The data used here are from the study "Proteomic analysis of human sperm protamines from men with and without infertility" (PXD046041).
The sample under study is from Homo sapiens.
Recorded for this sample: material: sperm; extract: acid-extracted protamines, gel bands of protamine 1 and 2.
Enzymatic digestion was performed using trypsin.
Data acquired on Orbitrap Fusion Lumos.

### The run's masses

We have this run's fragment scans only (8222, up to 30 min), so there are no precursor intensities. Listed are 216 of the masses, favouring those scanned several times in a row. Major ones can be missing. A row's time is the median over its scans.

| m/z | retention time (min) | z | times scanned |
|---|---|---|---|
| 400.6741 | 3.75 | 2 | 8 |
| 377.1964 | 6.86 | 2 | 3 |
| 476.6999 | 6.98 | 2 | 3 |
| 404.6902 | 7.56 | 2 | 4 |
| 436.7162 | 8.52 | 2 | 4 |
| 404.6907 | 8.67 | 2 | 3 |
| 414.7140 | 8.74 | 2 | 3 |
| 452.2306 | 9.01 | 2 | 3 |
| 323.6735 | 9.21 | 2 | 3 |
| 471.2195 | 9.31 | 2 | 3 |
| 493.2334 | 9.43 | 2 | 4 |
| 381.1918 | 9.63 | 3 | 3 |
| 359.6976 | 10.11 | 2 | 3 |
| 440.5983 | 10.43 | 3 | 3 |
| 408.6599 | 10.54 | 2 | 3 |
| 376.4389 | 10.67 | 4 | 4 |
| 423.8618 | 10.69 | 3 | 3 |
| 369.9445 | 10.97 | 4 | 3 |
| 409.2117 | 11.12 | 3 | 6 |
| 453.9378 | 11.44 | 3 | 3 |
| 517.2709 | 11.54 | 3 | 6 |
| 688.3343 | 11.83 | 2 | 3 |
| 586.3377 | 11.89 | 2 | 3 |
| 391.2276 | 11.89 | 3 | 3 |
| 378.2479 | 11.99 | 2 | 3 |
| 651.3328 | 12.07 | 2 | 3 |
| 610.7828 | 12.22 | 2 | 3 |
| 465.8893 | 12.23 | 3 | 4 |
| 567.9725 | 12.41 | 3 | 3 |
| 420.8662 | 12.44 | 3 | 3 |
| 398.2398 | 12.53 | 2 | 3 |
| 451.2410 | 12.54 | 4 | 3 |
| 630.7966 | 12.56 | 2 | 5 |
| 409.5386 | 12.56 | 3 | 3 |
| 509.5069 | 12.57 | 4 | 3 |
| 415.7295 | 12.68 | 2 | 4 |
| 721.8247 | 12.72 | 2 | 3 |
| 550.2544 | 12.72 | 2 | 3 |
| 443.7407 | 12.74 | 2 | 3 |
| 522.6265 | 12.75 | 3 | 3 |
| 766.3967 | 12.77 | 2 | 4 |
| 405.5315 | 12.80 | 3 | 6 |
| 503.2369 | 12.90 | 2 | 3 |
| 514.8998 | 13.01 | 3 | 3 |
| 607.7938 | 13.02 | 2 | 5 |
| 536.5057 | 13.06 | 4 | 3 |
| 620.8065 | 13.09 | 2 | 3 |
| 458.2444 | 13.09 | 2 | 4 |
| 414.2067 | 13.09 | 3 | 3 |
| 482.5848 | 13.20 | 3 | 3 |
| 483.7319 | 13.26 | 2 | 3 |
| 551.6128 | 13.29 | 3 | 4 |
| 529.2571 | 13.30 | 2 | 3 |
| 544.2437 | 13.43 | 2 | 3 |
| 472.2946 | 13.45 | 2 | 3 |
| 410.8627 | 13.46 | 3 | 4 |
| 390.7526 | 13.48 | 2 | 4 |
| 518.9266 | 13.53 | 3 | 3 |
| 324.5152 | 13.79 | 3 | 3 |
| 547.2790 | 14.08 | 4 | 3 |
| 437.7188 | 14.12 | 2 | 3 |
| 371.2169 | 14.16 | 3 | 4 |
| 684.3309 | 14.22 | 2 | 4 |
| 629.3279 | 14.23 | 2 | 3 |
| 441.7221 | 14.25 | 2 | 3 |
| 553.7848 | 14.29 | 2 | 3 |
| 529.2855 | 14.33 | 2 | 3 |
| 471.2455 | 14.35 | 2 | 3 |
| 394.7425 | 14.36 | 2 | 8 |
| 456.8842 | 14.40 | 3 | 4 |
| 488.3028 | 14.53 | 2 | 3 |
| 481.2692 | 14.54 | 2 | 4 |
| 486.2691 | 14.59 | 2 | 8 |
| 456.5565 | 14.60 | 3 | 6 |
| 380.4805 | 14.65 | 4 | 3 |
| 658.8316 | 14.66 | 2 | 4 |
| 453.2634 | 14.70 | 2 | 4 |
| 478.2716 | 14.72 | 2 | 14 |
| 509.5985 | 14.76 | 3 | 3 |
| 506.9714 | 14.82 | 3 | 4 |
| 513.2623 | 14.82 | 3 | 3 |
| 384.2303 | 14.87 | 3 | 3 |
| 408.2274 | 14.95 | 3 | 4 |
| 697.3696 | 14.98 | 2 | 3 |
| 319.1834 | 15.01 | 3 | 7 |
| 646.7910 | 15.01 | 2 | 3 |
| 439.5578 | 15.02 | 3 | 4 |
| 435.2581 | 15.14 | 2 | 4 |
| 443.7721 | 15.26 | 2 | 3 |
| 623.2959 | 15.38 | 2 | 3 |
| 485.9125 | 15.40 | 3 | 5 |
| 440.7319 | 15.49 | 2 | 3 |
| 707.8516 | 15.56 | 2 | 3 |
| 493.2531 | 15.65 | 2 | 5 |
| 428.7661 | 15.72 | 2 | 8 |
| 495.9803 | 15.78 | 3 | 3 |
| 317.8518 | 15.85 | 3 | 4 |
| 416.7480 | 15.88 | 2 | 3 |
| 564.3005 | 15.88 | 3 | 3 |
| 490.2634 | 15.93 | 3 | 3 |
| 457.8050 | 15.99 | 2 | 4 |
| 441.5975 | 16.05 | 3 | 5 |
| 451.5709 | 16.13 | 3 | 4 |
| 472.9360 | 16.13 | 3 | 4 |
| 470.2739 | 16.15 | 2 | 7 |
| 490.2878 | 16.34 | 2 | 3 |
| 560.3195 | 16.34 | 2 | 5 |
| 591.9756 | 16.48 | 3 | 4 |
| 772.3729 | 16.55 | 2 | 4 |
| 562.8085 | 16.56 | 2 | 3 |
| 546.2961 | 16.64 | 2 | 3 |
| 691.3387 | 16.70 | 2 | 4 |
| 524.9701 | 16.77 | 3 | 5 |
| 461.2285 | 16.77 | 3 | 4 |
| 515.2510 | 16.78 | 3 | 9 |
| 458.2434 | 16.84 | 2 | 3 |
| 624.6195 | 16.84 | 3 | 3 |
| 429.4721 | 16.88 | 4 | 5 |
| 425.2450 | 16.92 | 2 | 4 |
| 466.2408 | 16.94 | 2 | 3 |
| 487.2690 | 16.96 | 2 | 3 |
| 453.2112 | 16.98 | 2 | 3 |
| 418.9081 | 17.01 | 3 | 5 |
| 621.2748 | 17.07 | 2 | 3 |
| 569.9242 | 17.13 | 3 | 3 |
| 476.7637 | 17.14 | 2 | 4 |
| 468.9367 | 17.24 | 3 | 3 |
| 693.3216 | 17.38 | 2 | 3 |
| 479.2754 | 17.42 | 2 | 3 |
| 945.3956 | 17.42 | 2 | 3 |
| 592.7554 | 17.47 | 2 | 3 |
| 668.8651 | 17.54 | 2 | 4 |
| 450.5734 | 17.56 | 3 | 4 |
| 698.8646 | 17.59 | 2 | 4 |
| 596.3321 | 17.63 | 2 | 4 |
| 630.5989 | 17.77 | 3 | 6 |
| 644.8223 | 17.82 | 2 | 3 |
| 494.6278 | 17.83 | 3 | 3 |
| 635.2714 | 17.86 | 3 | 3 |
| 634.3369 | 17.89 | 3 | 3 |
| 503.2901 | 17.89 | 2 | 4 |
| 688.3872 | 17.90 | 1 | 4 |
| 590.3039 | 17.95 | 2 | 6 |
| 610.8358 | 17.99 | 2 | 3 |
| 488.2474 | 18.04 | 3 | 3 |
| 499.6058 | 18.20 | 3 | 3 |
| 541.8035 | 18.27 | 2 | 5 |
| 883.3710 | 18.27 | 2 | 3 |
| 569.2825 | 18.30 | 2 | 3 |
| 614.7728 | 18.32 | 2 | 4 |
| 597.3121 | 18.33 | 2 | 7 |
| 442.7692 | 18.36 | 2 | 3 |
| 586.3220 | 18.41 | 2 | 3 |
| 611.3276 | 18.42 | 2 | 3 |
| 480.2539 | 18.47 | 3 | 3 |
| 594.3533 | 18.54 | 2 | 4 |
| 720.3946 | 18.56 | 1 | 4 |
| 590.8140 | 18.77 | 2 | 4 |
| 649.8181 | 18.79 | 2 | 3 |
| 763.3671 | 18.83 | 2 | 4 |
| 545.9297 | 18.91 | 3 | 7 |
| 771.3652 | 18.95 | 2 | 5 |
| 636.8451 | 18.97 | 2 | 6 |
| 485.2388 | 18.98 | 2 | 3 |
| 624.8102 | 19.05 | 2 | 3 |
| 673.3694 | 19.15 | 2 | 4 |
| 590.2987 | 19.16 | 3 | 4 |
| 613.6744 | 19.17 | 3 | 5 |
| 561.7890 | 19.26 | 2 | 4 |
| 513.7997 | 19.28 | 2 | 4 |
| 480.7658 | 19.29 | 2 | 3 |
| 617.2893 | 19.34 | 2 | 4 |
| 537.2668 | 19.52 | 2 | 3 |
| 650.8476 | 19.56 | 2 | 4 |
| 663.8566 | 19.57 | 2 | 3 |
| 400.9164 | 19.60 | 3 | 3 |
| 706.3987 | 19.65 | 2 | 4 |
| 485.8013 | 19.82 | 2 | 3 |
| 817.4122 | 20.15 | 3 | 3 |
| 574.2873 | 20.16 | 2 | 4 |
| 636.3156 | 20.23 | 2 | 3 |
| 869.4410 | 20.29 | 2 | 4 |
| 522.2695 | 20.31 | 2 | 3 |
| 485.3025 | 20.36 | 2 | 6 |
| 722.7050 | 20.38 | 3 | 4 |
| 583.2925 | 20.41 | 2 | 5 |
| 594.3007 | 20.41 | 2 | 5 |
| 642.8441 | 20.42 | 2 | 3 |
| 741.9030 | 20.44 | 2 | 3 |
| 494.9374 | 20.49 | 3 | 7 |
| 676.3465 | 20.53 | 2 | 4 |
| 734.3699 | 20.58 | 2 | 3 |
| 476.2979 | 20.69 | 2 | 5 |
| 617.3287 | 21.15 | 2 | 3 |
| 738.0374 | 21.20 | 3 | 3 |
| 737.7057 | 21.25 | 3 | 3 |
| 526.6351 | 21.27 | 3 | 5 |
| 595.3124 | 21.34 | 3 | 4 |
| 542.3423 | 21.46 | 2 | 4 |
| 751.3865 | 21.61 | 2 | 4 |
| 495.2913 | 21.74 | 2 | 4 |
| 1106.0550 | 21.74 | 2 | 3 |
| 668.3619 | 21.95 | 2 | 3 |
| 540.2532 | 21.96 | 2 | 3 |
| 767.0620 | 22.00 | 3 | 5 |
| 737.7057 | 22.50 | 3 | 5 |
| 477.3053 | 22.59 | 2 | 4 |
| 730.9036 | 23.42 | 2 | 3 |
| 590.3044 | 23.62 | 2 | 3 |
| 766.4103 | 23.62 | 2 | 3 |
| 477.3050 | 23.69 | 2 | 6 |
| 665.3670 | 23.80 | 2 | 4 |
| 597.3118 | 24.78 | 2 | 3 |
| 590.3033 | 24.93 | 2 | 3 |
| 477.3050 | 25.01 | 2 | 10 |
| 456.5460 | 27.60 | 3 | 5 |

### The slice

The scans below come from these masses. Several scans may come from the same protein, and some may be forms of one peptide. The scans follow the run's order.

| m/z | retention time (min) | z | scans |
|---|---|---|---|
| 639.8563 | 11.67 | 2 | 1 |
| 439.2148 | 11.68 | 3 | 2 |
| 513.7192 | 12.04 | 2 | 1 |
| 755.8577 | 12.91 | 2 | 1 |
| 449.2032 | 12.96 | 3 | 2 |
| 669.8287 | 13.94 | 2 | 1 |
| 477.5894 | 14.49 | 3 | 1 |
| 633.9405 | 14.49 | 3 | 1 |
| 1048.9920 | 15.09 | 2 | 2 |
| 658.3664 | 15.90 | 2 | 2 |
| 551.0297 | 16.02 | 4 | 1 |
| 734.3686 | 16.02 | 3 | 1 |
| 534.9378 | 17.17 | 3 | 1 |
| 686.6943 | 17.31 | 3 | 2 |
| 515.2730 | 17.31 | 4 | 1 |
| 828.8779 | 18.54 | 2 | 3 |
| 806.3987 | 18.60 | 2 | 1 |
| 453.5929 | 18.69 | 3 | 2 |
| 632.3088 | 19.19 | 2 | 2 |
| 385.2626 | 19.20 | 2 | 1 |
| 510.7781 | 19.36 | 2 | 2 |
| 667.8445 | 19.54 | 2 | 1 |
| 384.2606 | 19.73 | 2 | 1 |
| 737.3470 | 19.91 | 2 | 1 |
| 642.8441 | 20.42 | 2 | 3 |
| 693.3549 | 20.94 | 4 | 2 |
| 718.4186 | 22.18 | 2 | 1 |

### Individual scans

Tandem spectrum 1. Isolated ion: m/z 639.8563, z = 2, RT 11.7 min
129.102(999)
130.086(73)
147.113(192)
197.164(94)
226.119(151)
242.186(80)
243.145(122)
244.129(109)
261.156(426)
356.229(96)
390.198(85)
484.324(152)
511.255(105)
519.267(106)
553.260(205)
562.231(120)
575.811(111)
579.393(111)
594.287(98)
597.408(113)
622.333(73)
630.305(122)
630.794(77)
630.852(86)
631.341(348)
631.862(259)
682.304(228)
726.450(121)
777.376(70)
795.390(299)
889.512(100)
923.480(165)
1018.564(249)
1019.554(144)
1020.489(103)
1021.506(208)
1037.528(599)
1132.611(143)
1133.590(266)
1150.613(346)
Peak assignments:
129.10: y1-H2O
130.09: y1-NH3
147.11: y1
242.19: b2
243.15: y2-H2O
244.13: y2-NH3
261.16: y2
356.23: b3
390.20: y3
484.32: b4
519.27: y8++
553.26: y4
575.81: y9++
579.39: b5-H2O
597.41: b5
630.85: precursor-H2O++
631.34: precursor-NH3++
682.30: y5
726.45: b6
777.38: y6-H2O
795.39: y6
889.51: b7
923.48: y7
1018.56: b8
1020.49: y8-NH3
1037.53: y8
1132.61: b9
1133.59: y9-NH3
1150.61: y9
Call: KINKIEYENK
Match confidence: confident, 99%
From: Sperm axonemal maintenance protein CFAP97D1 (CFAP97D1, B2RV13)

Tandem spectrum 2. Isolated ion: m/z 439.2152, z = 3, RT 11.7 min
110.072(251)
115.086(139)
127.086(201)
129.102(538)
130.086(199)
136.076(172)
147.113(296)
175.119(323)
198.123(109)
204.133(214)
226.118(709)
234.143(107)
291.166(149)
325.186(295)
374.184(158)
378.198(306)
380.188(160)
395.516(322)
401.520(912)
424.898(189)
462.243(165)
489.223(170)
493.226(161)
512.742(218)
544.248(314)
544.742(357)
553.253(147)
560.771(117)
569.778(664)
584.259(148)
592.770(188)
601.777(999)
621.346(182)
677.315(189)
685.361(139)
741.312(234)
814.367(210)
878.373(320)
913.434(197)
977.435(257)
Peak assignments:
110.07: immonium H
129.10: y1-H2O
130.09: y1-NH3
147.11: y1
198.12: internal PQ-CO
204.13: y2
226.12: internal PQ
291.17: y3
325.19: internal PQV
378.20: y4
401.52: y11+++
462.24: internal PQVH
489.22: y9++
493.23: y5
544.25: y10-H2O++
544.74: y10-NH3++
553.25: y10++
569.78: y11-CH4SO++
592.77: y11-H2O++
601.78: y11++
677.32: y7-CH4SO
741.31: y7
814.37: y8-CH4SO
878.37: y8
913.43: y9-CH4SO
977.44: y9
Call: IPQVHTM[Oxidation]DSSGK
Match confidence: confident, 99%
From: Testis-expressed basic protein 1 (TSBP1, Q5SRN2)

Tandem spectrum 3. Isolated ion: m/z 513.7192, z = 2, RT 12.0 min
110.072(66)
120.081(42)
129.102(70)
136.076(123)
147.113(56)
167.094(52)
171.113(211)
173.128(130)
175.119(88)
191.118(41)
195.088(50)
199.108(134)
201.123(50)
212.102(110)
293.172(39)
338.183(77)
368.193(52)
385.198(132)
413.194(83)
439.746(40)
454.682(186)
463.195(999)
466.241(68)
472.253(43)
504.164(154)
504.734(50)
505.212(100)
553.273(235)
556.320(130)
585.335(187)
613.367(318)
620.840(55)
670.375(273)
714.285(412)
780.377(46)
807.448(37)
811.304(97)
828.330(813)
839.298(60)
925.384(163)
Peak assignments:
136.08: immonium Y
171.11: a2
175.12: y1
199.11: b2
338.18: y2
454.68: y7-NH3++
463.20: y7++
466.24: y3
553.27: y4
811.30: y6-NH3
828.33: y6
925.38: y7
Call: TPN[Deamidated]C[Carbamidomethyl]SQYR
Match confidence: probable, 90%
Not ruled out: TPNC[Carbamidomethyl]SQ[Deamidated]YR - unlikely, 5%
From: Serine protease inhibitor Kazal-type 2 (SPINK2, P20155)

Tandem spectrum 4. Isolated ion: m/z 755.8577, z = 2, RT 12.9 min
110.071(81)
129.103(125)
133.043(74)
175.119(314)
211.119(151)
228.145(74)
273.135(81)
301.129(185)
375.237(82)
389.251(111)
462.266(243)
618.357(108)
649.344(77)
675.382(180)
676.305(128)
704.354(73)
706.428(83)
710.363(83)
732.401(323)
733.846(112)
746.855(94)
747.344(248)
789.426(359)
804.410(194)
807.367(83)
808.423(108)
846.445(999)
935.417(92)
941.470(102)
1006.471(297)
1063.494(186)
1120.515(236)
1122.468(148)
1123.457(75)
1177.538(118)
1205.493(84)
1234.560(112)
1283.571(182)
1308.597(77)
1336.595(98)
Peak assignments:
133.04: immonium C(cam)
175.12: y1
211.12: b2-NH3
228.15: b2
389.25: y3
704.35: b6
746.86: precursor-H2O++
747.34: precursor-NH3++
807.37: y6
935.42: y7
1006.47: y8
1120.52: y9
1122.47: b9
1205.49: b10-H2O
1283.57: y10
1308.60: a11
1336.60: b11
Call: ARYNAQC[Carbamidomethyl]Q[Deamidated]ETIR
Match confidence: probable, 95%
From: Midkine (MDK, P21741)

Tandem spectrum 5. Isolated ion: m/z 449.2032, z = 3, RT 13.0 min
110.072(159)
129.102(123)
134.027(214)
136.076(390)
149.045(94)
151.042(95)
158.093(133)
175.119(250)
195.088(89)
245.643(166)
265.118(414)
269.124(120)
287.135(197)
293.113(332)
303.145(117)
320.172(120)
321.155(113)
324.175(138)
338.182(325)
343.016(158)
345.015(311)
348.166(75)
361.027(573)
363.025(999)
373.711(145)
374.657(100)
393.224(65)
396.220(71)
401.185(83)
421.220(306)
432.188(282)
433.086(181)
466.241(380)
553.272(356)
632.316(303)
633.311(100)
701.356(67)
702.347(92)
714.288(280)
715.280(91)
Against scan 3, the neutral mass is about 319.16 Da heavier. Recurring here: that scan's y1, y2, y3 and y4.
Peak assignments:
136.08: immonium Y
158.09: y1-NH3
175.12: y1
303.15: b2-NH3
320.17: b2
321.16: y2-NH3
338.18: y2
393.22: a3
421.22: b3
466.24: y3
553.27: y4
Call: YRTPN[Deamidated]C[Carbamidomethyl]SQYR
Match confidence: likely, 65%
Not ruled out: YRTPNC[Carbamidomethyl]SQ[Deamidated]YR - unlikely, 30%
From: Serine protease inhibitor Kazal-type 2 (SPINK2, P20155)

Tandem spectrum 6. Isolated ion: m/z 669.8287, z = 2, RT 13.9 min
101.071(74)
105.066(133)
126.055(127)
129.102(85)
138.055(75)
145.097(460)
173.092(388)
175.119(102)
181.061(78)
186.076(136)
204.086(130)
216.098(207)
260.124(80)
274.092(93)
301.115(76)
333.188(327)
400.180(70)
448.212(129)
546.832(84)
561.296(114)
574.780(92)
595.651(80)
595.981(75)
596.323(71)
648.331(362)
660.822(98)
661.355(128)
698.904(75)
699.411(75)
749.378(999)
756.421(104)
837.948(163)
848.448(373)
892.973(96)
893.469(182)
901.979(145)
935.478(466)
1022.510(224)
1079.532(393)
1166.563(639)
Peak assignments:
145.10: a2
173.09: b2
175.12: y1
216.10: internal ASG
260.12: b3
333.19: y3
448.21: y4
561.30: y5
574.78: y12-H2O++
648.33: y6
660.82: precursor-H2O++
749.38: y7
848.45: y8
935.48: y9
1022.51: y10
1079.53: y11
1166.56: y12
Call: TASGSSVTSLDGTR
Match confidence: confident, 99%
From: Protein NDRG1 (NDRG1, Q92597)

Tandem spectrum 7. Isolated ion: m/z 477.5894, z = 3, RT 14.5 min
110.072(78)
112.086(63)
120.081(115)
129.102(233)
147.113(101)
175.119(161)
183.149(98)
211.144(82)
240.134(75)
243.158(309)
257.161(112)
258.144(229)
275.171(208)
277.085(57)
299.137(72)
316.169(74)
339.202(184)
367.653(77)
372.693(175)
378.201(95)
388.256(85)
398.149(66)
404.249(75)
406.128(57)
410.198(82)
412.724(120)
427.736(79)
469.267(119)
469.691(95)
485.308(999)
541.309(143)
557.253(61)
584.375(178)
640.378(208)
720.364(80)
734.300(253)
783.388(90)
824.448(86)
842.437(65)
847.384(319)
Peak assignments:
129.10: y1-H2O
147.11: y1
183.15: internal PI-CO
211.14: internal PI
243.16: y4++
257.16: y2-H2O
258.14: y2-NH3
275.17: y2
277.09: b2
339.20: internal PIQ
367.65: b6++
388.26: y3
406.13: b3
485.31: y4
584.38: y5
734.30: b6
783.39: b7-CH4SO
847.38: b7
Call: M[Oxidation]EEKEALVPIQK
Match confidence: confident, 99%
From: Dickkopf-like protein 1 (DKKL1, Q9UK85)

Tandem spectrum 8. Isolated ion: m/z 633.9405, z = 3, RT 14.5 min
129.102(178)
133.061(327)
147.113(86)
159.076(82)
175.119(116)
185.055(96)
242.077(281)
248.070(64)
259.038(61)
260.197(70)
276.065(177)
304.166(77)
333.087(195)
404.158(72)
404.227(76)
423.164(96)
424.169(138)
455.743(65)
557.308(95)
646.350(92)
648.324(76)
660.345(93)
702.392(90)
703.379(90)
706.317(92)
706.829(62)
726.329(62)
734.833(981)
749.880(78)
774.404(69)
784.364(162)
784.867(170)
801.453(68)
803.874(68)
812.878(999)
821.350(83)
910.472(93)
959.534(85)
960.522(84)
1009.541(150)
Peak assignments:
159.08: internal GT
175.12: y1
248.07: a2
276.07: b2
304.17: internal VGF
333.09: b3
404.23: y3
706.32: y12++
726.33: y13-NH3++
734.83: y13++
784.36: y14++
784.87: y14++ iso1
803.87: y15-H2O++
812.88: y15++
821.35: y7
Call: DC[Carbamidomethyl]GVGFREGTC[Carbamidomethyl]GAQ[Deamidated]TQR
Match confidence: likely, 65%
Not ruled out: DC[Carbamidomethyl]GVGFREGTC[Carbamidomethyl]GAQTQ[Deamidated]R - unlikely, 10%
From: Midkine (MDK, P21741), if the peptide is right

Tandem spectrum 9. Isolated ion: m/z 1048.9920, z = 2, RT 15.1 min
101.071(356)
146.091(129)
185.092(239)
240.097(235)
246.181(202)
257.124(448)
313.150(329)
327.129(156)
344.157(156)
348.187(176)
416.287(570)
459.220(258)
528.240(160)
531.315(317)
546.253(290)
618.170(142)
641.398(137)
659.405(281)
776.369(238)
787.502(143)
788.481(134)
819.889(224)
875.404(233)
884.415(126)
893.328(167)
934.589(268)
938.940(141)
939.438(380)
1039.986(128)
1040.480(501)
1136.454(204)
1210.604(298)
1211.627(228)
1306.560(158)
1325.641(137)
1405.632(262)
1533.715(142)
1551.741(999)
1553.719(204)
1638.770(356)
Peak assignments: no assignments
Call: no confident match

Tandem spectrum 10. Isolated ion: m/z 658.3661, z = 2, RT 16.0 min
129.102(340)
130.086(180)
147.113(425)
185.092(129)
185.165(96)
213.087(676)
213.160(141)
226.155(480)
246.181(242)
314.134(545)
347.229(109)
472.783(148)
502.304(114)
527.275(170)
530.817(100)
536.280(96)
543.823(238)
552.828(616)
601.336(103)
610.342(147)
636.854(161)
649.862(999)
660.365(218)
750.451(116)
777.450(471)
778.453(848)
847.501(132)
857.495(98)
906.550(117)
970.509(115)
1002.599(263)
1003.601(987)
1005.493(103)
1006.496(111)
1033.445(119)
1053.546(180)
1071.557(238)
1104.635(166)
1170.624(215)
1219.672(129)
Peak assignments:
129.10: y1-H2O
130.09: y1-NH3
147.11: y1
185.09: a2
213.09: b2
226.16: internal PK
246.18: y2
314.13: b3
347.23: y3
777.45: y7
1002.60: y9
Call: PDTPKPVSFTVK
Match confidence: confident, 99%
From: Cathelicidin antimicrobial peptide (CAMP, P49913)

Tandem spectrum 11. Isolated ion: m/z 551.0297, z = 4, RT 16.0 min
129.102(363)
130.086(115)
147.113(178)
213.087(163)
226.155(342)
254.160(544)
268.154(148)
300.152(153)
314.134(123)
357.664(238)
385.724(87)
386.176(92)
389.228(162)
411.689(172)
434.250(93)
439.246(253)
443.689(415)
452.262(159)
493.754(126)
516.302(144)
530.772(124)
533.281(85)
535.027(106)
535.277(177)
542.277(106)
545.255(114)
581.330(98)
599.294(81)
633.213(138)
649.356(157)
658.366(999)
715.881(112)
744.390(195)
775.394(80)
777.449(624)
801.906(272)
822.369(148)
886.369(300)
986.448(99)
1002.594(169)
Relative to scan 10, the neutral mass is about 885.37 Da heavier. Recurring here: scan 10's y1, y7 and y9.
Peak assignments:
129.10: y1-H2O
130.09: y1-NH3
147.11: y1
213.09: internal DP
226.16: internal PK
254.16: b2
300.15: b5++
314.13: internal PDT
357.66: b6++
386.18: b7++
389.23: y7++
434.25: b4-H2O
439.25: y12+++
443.69: b8++
452.26: b4
535.03: precursor-CH4SO++++
535.28: precursor-CH4SO++++ iso1
581.33: y5
599.29: b5
633.21: internal PTM[Oxidation]DGD
649.36: y12-H2O++
658.37: y12++
715.88: y13++
744.39: y14++
777.45: y7
801.91: y15++
822.37: b8-CH4SO
886.37: b8
1002.59: y9
Call: PRPTM[Oxidation]DGDPDTPKPVSFTVK
Match confidence: confident, 99%
From: Cathelicidin antimicrobial peptide (CAMP, P49913)

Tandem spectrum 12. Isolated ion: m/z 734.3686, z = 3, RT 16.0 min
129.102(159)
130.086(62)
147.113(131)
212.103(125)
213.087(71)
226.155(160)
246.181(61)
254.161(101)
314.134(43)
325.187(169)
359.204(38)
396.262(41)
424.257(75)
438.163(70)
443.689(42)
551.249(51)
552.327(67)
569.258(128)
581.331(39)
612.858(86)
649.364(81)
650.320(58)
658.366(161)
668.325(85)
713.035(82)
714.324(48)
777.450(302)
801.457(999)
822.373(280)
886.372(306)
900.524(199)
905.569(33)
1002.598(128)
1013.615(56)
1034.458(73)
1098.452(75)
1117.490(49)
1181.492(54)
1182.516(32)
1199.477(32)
Same neutral mass as scan 11, at another charge and at about the same time. Shared peaks include scan 11's b2, b8, b8++, y1, y5, y7, y9 and y12++.
Peak assignments:
129.10: y1-H2O
130.09: y1-NH3
147.11: y1
246.18: y2
254.16: b2
314.13: internal PDT
424.26: internal TPKP
443.69: b8++
552.33: y10++
581.33: y5
649.36: y12-H2O++
658.37: y12++
713.04: precursor-CH4SO+++
714.32: b6
777.45: y7
822.37: b8-CH4SO
886.37: b8
1002.60: y9
1034.46: b10-CH4SO
1098.45: b10
1181.49: b11-H2O
Call: PRPTM[Oxidation]DGDPDTPKPVSFTVK
Match confidence: probable, 85%
Not ruled out: PRP[Oxidation]TMDGDPDTPKPVSFTVK - unlikely, 5%
From: Cathelicidin antimicrobial peptide (CAMP, P49913)

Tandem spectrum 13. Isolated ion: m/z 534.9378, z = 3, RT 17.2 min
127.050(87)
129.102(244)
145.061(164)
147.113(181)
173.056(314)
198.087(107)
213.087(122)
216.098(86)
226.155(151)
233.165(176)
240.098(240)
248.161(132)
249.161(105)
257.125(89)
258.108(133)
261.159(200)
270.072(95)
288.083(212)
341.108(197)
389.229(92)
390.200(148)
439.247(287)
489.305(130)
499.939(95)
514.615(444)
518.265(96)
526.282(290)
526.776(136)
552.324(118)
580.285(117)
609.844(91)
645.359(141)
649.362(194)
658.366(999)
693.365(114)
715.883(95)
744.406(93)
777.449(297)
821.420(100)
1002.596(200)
Relative to scan 10, the neutral mass is about 287.07 Da heavier. Shared peaks include that scan's y1, y7 and y9.
Peak assignments:
129.10: y1-H2O
145.06: a2
147.11: y1
173.06: b2
213.09: internal DP
226.16: internal PK
270.07: b3-H2O
288.08: b3
389.23: y7++
439.25: y12+++
552.32: y10++
609.84: y11++
649.36: y12-H2O++
658.37: y12++
715.88: y13++
777.45: y7
1002.60: y9
Call: DGDPDTPKPVSFTVK
Match confidence: confident, 99%
From: Cathelicidin antimicrobial peptide (CAMP, P49913)

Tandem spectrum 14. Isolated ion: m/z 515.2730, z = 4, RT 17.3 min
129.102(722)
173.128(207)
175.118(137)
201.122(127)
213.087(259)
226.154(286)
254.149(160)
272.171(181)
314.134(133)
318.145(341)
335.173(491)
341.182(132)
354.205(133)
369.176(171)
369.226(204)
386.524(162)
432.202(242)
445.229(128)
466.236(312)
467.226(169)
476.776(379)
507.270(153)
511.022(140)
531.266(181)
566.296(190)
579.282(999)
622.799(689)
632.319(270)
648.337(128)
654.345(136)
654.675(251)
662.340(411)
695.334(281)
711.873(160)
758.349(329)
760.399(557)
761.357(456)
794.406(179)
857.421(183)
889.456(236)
Compared with scan 10, the neutral mass is about 742.35 Da heavier. The peaks in common include scan 10's b2 and b3. Shifted by that mass: that scan's y1 to 889.46 (y7 here).
Peak assignments:
175.12: y1
213.09: b2
272.17: y2
314.13: b3
432.20: y3
445.23: y7++
507.27: y13+++
531.27: y4
632.32: y5
654.35: y17+++
654.68: y17+++ iso1
662.34: y11++
711.87: y12++
760.40: y13++
761.36: y6
889.46: y7
Call: PDTPKPVSFTVKETVC[Carbamidomethyl]PR
Match confidence: confident, 99%
From: Cathelicidin antimicrobial peptide (CAMP, P49913)

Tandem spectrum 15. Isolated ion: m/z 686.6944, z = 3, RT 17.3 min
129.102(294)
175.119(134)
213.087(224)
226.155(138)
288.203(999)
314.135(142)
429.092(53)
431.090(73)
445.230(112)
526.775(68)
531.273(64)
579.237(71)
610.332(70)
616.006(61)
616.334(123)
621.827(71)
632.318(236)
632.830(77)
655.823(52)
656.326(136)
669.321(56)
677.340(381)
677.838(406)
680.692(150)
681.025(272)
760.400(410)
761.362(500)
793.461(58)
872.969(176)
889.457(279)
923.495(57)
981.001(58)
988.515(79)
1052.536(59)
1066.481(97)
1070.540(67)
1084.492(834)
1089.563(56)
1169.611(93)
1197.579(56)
The same neutral mass as scan 14, in a different charge state and at about the same time. Recurring here: that scan's b3, y1, y4, y5, y6, y7, y7++ and y13++.
Peak assignments:
175.12: y1
213.09: b2
226.16: internal PK
314.14: b3
445.23: y7++
526.78: b10-H2O++
531.27: y4
632.32: y5
680.69: precursor-H2O+++
681.03: precursor-NH3+++
760.40: y13++
761.36: y6
872.97: y15++
889.46: y7
923.50: y16++
981.00: y17++
988.52: y8
1052.54: b10-H2O
1070.54: b10
1089.56: y9
1169.61: b11
Call: PDTPKPVSFTVKETVC[Carbamidomethyl]PR
Match confidence: confident, 99%
From: Cathelicidin antimicrobial peptide (CAMP, P49913)

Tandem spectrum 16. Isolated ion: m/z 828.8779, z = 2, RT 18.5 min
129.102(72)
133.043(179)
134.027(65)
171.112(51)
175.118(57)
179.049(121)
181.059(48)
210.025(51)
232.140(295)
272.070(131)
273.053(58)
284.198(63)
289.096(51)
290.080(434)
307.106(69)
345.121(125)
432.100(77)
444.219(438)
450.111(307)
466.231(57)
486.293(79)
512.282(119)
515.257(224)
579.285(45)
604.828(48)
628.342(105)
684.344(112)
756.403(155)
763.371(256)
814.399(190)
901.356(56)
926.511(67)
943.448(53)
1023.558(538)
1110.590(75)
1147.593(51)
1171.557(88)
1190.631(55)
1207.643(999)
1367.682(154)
Peak assignments:
133.04: a1
171.11: internal GL
175.12: y1
232.14: y2
272.07: b2-H2O
273.05: b2-NH3
290.08: b2
345.12: internal C[Carbamidomethyl]PS
432.10: b3-H2O
444.22: y4
450.11: b3
512.28: y10++
515.26: y5
628.34: y6
684.34: y13++
756.40: y7
901.36: b8
926.51: y9
1023.56: y10
1110.59: y11
1207.64: y12
1367.68: y13
Call: C[Carbamidomethyl]Q[Deamidated]C[Carbamidomethyl]PSPGLQLAPDGR
Match confidence: confident, 99%
From: Nephronectin (NPNT, Q6UXI9)

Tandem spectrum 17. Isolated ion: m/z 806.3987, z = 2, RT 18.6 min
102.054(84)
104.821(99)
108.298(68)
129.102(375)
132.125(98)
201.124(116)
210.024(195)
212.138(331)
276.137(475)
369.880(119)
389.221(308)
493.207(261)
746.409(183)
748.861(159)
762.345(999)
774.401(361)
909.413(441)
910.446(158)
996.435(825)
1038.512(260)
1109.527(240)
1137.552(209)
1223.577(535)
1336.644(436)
Peak assignments:
129.10: y1-H2O
201.12: internal IS
212.14: b2-CH4SO
276.14: b2
389.22: b3
493.21: y4
762.35: y7
774.40: precursor-CH4SO++
909.41: y8
996.44: y9
1109.53: y10
1223.58: y11
1336.64: b12
Call: M[Oxidation]KLNISFPATGC[Carbamidomethyl]Q[Deamidated]K
Match confidence: probable, 95%
From: Small ribosomal subunit protein eS6 (RPS6, P62753)

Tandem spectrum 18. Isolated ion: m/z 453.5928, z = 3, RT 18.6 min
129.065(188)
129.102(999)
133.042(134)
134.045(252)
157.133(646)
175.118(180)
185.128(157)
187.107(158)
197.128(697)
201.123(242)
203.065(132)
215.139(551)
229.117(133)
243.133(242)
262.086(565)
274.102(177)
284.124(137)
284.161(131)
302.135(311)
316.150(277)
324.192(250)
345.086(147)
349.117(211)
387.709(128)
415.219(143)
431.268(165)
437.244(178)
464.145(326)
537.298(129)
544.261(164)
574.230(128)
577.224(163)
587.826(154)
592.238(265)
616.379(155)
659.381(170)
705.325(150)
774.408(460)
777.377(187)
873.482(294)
Peak assignments:
157.13: a2
175.12: y1
185.13: b2
387.71: y6++
415.22: internal SLVD
431.27: y3
437.24: y7++
537.30: y9++
587.83: y10++
659.38: y5
774.41: y6
873.48: y7
Call: ALTSLVDEVKQR
Match confidence: confident, 99%
From: Testis-specific serine kinase substrate (TSKS, Q9UJT2)

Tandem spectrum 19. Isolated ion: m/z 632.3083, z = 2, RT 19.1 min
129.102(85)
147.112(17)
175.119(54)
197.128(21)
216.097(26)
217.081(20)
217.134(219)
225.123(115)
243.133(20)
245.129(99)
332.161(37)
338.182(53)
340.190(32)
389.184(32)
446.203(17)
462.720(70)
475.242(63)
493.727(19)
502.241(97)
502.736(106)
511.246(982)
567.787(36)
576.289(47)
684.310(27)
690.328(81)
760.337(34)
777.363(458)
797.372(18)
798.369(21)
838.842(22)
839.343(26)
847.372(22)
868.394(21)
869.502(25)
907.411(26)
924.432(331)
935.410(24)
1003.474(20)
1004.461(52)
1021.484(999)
Peak assignments:
175.12: y1
216.10: internal NT
217.13: internal PF-CO
225.12: b2-H2O
243.13: b2
245.13: internal PF
332.16: internal PFS
338.18: y2
340.19: b3
389.18: y6++
446.20: internal PFSN
462.72: y7++
475.24: y3
502.24: y8-H2O++
502.74: y8-NH3++
511.25: y8++
567.79: y9++
576.29: y4
684.31: internal PFSNTH
690.33: y5
760.34: y6-NH3
777.36: y6
907.41: y7-NH3
924.43: y7
1003.47: y8-H2O
1004.46: y8-NH3
1021.48: y8
Call: [Acetyl]-SIPFSNTHYR
Match confidence: confident, 99%
From: Sperm surface protein Sp17 (SPA17, Q15506)

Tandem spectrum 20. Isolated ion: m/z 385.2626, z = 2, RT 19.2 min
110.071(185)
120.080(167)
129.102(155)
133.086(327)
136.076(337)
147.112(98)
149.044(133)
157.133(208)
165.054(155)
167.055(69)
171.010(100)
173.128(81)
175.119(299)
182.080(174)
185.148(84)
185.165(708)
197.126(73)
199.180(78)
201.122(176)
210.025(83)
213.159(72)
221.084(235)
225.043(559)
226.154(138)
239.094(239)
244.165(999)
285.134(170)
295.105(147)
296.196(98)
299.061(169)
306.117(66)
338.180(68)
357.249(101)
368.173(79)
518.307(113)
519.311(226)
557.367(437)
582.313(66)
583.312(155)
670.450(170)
Peak assignments:
129.10: y1-H2O
147.11: y1
185.17: a2
213.16: b2
226.15: y2-H2O
244.17: y2
357.25: y3
557.37: y5
670.45: y6
Call: VISLLPK
Match confidence: likely, 80%
From: Phosphatidylethanolamine-binding protein 4 (PEBP4, Q96S96), if the peptide is right

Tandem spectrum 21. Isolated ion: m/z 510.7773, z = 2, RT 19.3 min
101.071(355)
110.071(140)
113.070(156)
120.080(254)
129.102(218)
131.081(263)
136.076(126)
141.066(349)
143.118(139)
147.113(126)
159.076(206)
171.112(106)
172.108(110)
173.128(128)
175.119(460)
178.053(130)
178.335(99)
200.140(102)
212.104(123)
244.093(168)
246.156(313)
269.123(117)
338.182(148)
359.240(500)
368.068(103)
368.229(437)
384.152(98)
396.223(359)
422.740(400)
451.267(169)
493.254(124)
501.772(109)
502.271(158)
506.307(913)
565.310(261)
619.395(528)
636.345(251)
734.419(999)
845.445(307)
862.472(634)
Peak assignments:
101.07: immonium Q
120.08: immonium F
131.08: a2
141.07: b2-H2O
159.08: b2
175.12: y1
244.09: internal QD
246.16: y2
269.12: b3-H2O
359.24: y3
384.15: b4-H2O
422.74: y7-H2O++
501.77: precursor-H2O++
502.27: precursor-NH3++
506.31: y4
619.40: y5
734.42: y6
845.45: y7-NH3
862.47: y7
Call: GTQDLFLAR
Match confidence: confident, 99%
From: Coiled-coil domain-containing protein 27 (CCDC27, Q2M243)

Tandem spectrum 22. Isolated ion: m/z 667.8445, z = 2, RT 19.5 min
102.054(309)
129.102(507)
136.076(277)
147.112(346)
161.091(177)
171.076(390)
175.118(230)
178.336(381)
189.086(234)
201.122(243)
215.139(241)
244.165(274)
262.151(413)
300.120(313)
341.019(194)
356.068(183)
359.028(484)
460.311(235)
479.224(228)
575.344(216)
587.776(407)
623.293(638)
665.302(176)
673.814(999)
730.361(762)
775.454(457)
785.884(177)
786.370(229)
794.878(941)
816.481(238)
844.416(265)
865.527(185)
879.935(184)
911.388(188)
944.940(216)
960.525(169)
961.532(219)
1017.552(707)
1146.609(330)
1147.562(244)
Peak assignments:
102.05: immonium E
129.10: y1-H2O
147.11: y1
161.09: a2
171.08: b2-H2O
189.09: b2
300.12: b3-H2O
460.31: y4
575.34: y5
775.45: y7
960.53: y9
1017.55: y10
Call: STEGGQSLDSLIK
Match confidence: confident, 99%
From: Sciellin (SCEL, O95171)

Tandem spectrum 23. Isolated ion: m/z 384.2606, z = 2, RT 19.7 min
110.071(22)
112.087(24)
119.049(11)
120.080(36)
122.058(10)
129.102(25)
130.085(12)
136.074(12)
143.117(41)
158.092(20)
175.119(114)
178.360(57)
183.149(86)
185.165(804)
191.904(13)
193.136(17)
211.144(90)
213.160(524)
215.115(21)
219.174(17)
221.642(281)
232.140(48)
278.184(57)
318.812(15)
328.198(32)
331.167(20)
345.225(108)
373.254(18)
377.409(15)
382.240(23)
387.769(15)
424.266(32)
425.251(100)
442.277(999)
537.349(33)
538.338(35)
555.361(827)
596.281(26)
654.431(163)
Peak assignments:
112.09: immonium R-NH3
158.09: y1-NH3
175.12: y1
183.15: internal LP-CO
185.17: a2
211.14: internal LP
213.16: b2
215.12: y2-NH3
221.64: y4++
232.14: y2
278.18: y5++
328.20: y3-NH3
345.23: y3
424.27: y4-H2O
425.25: y4-NH3
442.28: y4
538.34: y5-NH3
555.36: y5
654.43: y6
Call: LVLPLGR
Match confidence: confident, 99%
From: Nephronectin (NPNT, Q6UXI9)

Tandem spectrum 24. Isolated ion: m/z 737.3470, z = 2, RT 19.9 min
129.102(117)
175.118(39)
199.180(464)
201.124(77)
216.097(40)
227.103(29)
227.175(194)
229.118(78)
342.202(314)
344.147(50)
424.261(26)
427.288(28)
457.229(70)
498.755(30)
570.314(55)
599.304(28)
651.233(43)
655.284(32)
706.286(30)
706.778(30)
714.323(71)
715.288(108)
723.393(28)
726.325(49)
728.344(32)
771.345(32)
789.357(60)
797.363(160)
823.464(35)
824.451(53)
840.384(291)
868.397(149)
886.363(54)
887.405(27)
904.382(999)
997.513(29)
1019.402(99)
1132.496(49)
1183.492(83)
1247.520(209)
Peak assignments:
199.18: a2
201.12: internal LD-CO
227.18: b2
229.12: internal LD
342.20: b3
344.15: internal DLD
457.23: internal LDLD
570.31: b5
651.23: y6
714.32: internal PRPTM[Oxidation]D
728.34: precursor-H2O++
823.46: b7
840.38: y8-CH4SO
886.36: y8-H2O
904.38: y8
1019.40: y9
1132.50: y10
1247.52: y11
Call: LLDLDPRPTM[Oxidation]DGD
Match confidence: likely, 80%
From: Cathelicidin antimicrobial peptide (CAMP, P49913), if the peptide is right

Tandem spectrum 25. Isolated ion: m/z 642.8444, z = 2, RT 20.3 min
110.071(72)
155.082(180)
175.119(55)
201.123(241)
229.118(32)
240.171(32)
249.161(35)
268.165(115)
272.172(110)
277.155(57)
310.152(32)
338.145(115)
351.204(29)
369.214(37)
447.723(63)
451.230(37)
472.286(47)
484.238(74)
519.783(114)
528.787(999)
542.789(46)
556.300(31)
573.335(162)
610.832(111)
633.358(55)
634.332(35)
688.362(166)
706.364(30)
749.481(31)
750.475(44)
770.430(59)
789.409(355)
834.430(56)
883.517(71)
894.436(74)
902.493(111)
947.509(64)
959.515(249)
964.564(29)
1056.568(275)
Peak assignments:
155.08: internal PG
175.12: y1
201.12: a2
229.12: b2
268.17: internal IPG
272.17: y2
369.21: internal PGLT
472.29: y4
484.24: internal PGLTD
519.78: y10-H2O++
528.79: y10++
573.34: y5
634.33: precursor-NH3++
688.36: y6
789.41: y7
902.49: y8
959.52: y9
1056.57: y10
Call: DIPGLTDTTVPR
Match confidence: confident, 99%
From: Small ribosomal subunit protein eS6 (RPS6, P62753)

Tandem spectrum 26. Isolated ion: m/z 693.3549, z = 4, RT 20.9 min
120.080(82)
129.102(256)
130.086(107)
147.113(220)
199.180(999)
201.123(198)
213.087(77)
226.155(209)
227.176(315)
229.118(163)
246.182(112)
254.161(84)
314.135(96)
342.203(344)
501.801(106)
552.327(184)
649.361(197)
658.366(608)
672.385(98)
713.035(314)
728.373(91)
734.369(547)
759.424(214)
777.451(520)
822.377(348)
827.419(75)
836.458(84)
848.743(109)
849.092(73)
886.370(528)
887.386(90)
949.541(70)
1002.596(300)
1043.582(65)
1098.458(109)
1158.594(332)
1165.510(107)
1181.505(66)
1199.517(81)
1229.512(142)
Compared with scan 11, the neutral mass is about 569.30 Da heavier. The peaks in common include that scan's y1, y7, y9 and y12++.
Peak assignments:
120.08: immonium F
129.10: y1-H2O
130.09: y1-NH3
147.11: y1
199.18: a2
201.12: internal TV
213.09: internal DP
226.16: internal PK
227.18: b2
229.12: internal LD
246.18: y2
254.16: internal PR
314.14: internal PDT
342.20: b3
501.80: y9++
552.33: y10++
649.36: b6-H2O
658.37: y12++
734.37: y20+++
777.45: y7
848.74: y23+++
1002.60: y9
Call: LLDLDPRPTM[Oxidation]DGDPDTPKPVSFTVK
Match confidence: probable, 90%
From: Cathelicidin antimicrobial peptide (CAMP, P49913)

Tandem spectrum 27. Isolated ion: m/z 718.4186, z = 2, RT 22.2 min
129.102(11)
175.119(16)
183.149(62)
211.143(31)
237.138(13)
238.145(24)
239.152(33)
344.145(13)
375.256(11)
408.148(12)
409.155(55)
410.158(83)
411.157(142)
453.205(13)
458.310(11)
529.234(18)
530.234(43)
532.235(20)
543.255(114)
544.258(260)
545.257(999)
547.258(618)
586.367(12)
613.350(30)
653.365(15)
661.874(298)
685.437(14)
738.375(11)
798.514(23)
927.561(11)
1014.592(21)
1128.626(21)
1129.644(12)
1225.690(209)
Peak assignments:
175.12: y1
183.15: a2
211.14: b2
458.31: y4
586.37: y5
613.35: y11++
653.37: y12-NH3++
661.87: y12++
685.44: y6
798.51: y7
927.56: y8
1014.59: y9
1128.63: y10
1225.69: y11
Call: LPPNSELVQAVLR
Match confidence: confident, 99%
From: Left-right determination factor 1 (LEFTY1, O75610) (or a close relative)

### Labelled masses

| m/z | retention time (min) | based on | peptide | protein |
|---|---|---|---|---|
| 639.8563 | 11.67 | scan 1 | KINKIEYENK | CFAP97D1 |
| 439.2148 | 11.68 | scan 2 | IPQVHTM[Oxidation]DSSGK | TSBP1 |
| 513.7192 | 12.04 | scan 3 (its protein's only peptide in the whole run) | TPN[Deamidated]C[Carbamidomethyl]SQYR (site uncertain) | SPINK2 (rests on one peptide) |
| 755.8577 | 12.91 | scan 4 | ARYNAQC[Carbamidomethyl]Q[Deamidated]ETIR | MDK |
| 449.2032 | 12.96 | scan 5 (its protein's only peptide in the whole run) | YRTPN[Deamidated]C[Carbamidomethyl]SQYR (site uncertain) | SPINK2 (rests on one peptide) |
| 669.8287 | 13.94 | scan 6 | TASGSSVTSLDGTR | NDRG1 |
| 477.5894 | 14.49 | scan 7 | M[Oxidation]EEKEALVPIQK | DKKL1 |
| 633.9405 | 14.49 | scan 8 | DC[Carbamidomethyl]GVGFREGTC[Carbamidomethyl]GAQ[Deamidated]TQR (uncertain) | MDK, if the peptide is right |
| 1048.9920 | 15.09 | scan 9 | not assigned | - |
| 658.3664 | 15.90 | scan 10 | PDTPKPVSFTVK | CAMP |
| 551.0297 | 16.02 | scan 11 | PRPTM[Oxidation]DGDPDTPKPVSFTVK | CAMP |
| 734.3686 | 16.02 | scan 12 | PRPTM[Oxidation]DGDPDTPKPVSFTVK (site uncertain) | CAMP |
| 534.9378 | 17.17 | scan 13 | DGDPDTPKPVSFTVK | CAMP |
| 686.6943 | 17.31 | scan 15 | PDTPKPVSFTVKETVC[Carbamidomethyl]PR | CAMP |
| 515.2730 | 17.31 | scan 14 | PDTPKPVSFTVKETVC[Carbamidomethyl]PR | CAMP |
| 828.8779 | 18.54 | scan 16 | C[Carbamidomethyl]Q[Deamidated]C[Carbamidomethyl]PSPGLQLAPDGR | NPNT |
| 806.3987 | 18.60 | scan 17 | M[Oxidation]KLNISFPATGC[Carbamidomethyl]Q[Deamidated]K | RPS6 |
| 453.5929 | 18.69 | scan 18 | ALTSLVDEVKQR | TSKS |
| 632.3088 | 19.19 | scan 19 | [Acetyl]-SIPFSNTHYR | SPA17 |
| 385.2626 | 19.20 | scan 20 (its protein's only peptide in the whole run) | VISLLPK (uncertain) | PEBP4, if the peptide is right (rests on one peptide) |
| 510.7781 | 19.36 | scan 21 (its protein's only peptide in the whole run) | GTQDLFLAR | CCDC27 (rests on one peptide) |
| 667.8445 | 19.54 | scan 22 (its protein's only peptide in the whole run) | STEGGQSLDSLIK | SCEL (rests on one peptide) |
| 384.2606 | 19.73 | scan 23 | LVLPLGR | NPNT |
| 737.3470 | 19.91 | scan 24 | LLDLDPRPTM[Oxidation]DGD (uncertain) | CAMP, if the peptide is right |
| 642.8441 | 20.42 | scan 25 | DIPGLTDTTVPR | RPS6 |
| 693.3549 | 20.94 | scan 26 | LLDLDPRPTM[Oxidation]DGDPDTPKPVSFTVK | CAMP |
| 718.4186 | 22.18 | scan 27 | LPPNSELVQAVLR | LEFTY1 (or a close relative) |

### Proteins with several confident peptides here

- Scans 3 and 5: 2 peptides of Serine protease inhibitor Kazal-type 2 (SPINK2, P20155). These scans cover residues 31-40 of its 84 residues.
- Scans 10, 11, 12, 13, 14, 15 and 26: 5 peptides of Cathelicidin antimicrobial peptide (CAMP, P49913). These scans cover residues 58-88 of its 170 residues. Scan 24 may belong here too.
- Scans 16 and 23: 2 peptides of Nephronectin (NPNT, Q6UXI9). These scans cover residues 151-165 and 468-474 of its 565 residues.
- Scans 17 and 25: 2 peptides of Small ribosomal subunit protein eS6 (RPS6, P62753). These scans cover residues 1-14 and 120-131 of its 249 residues.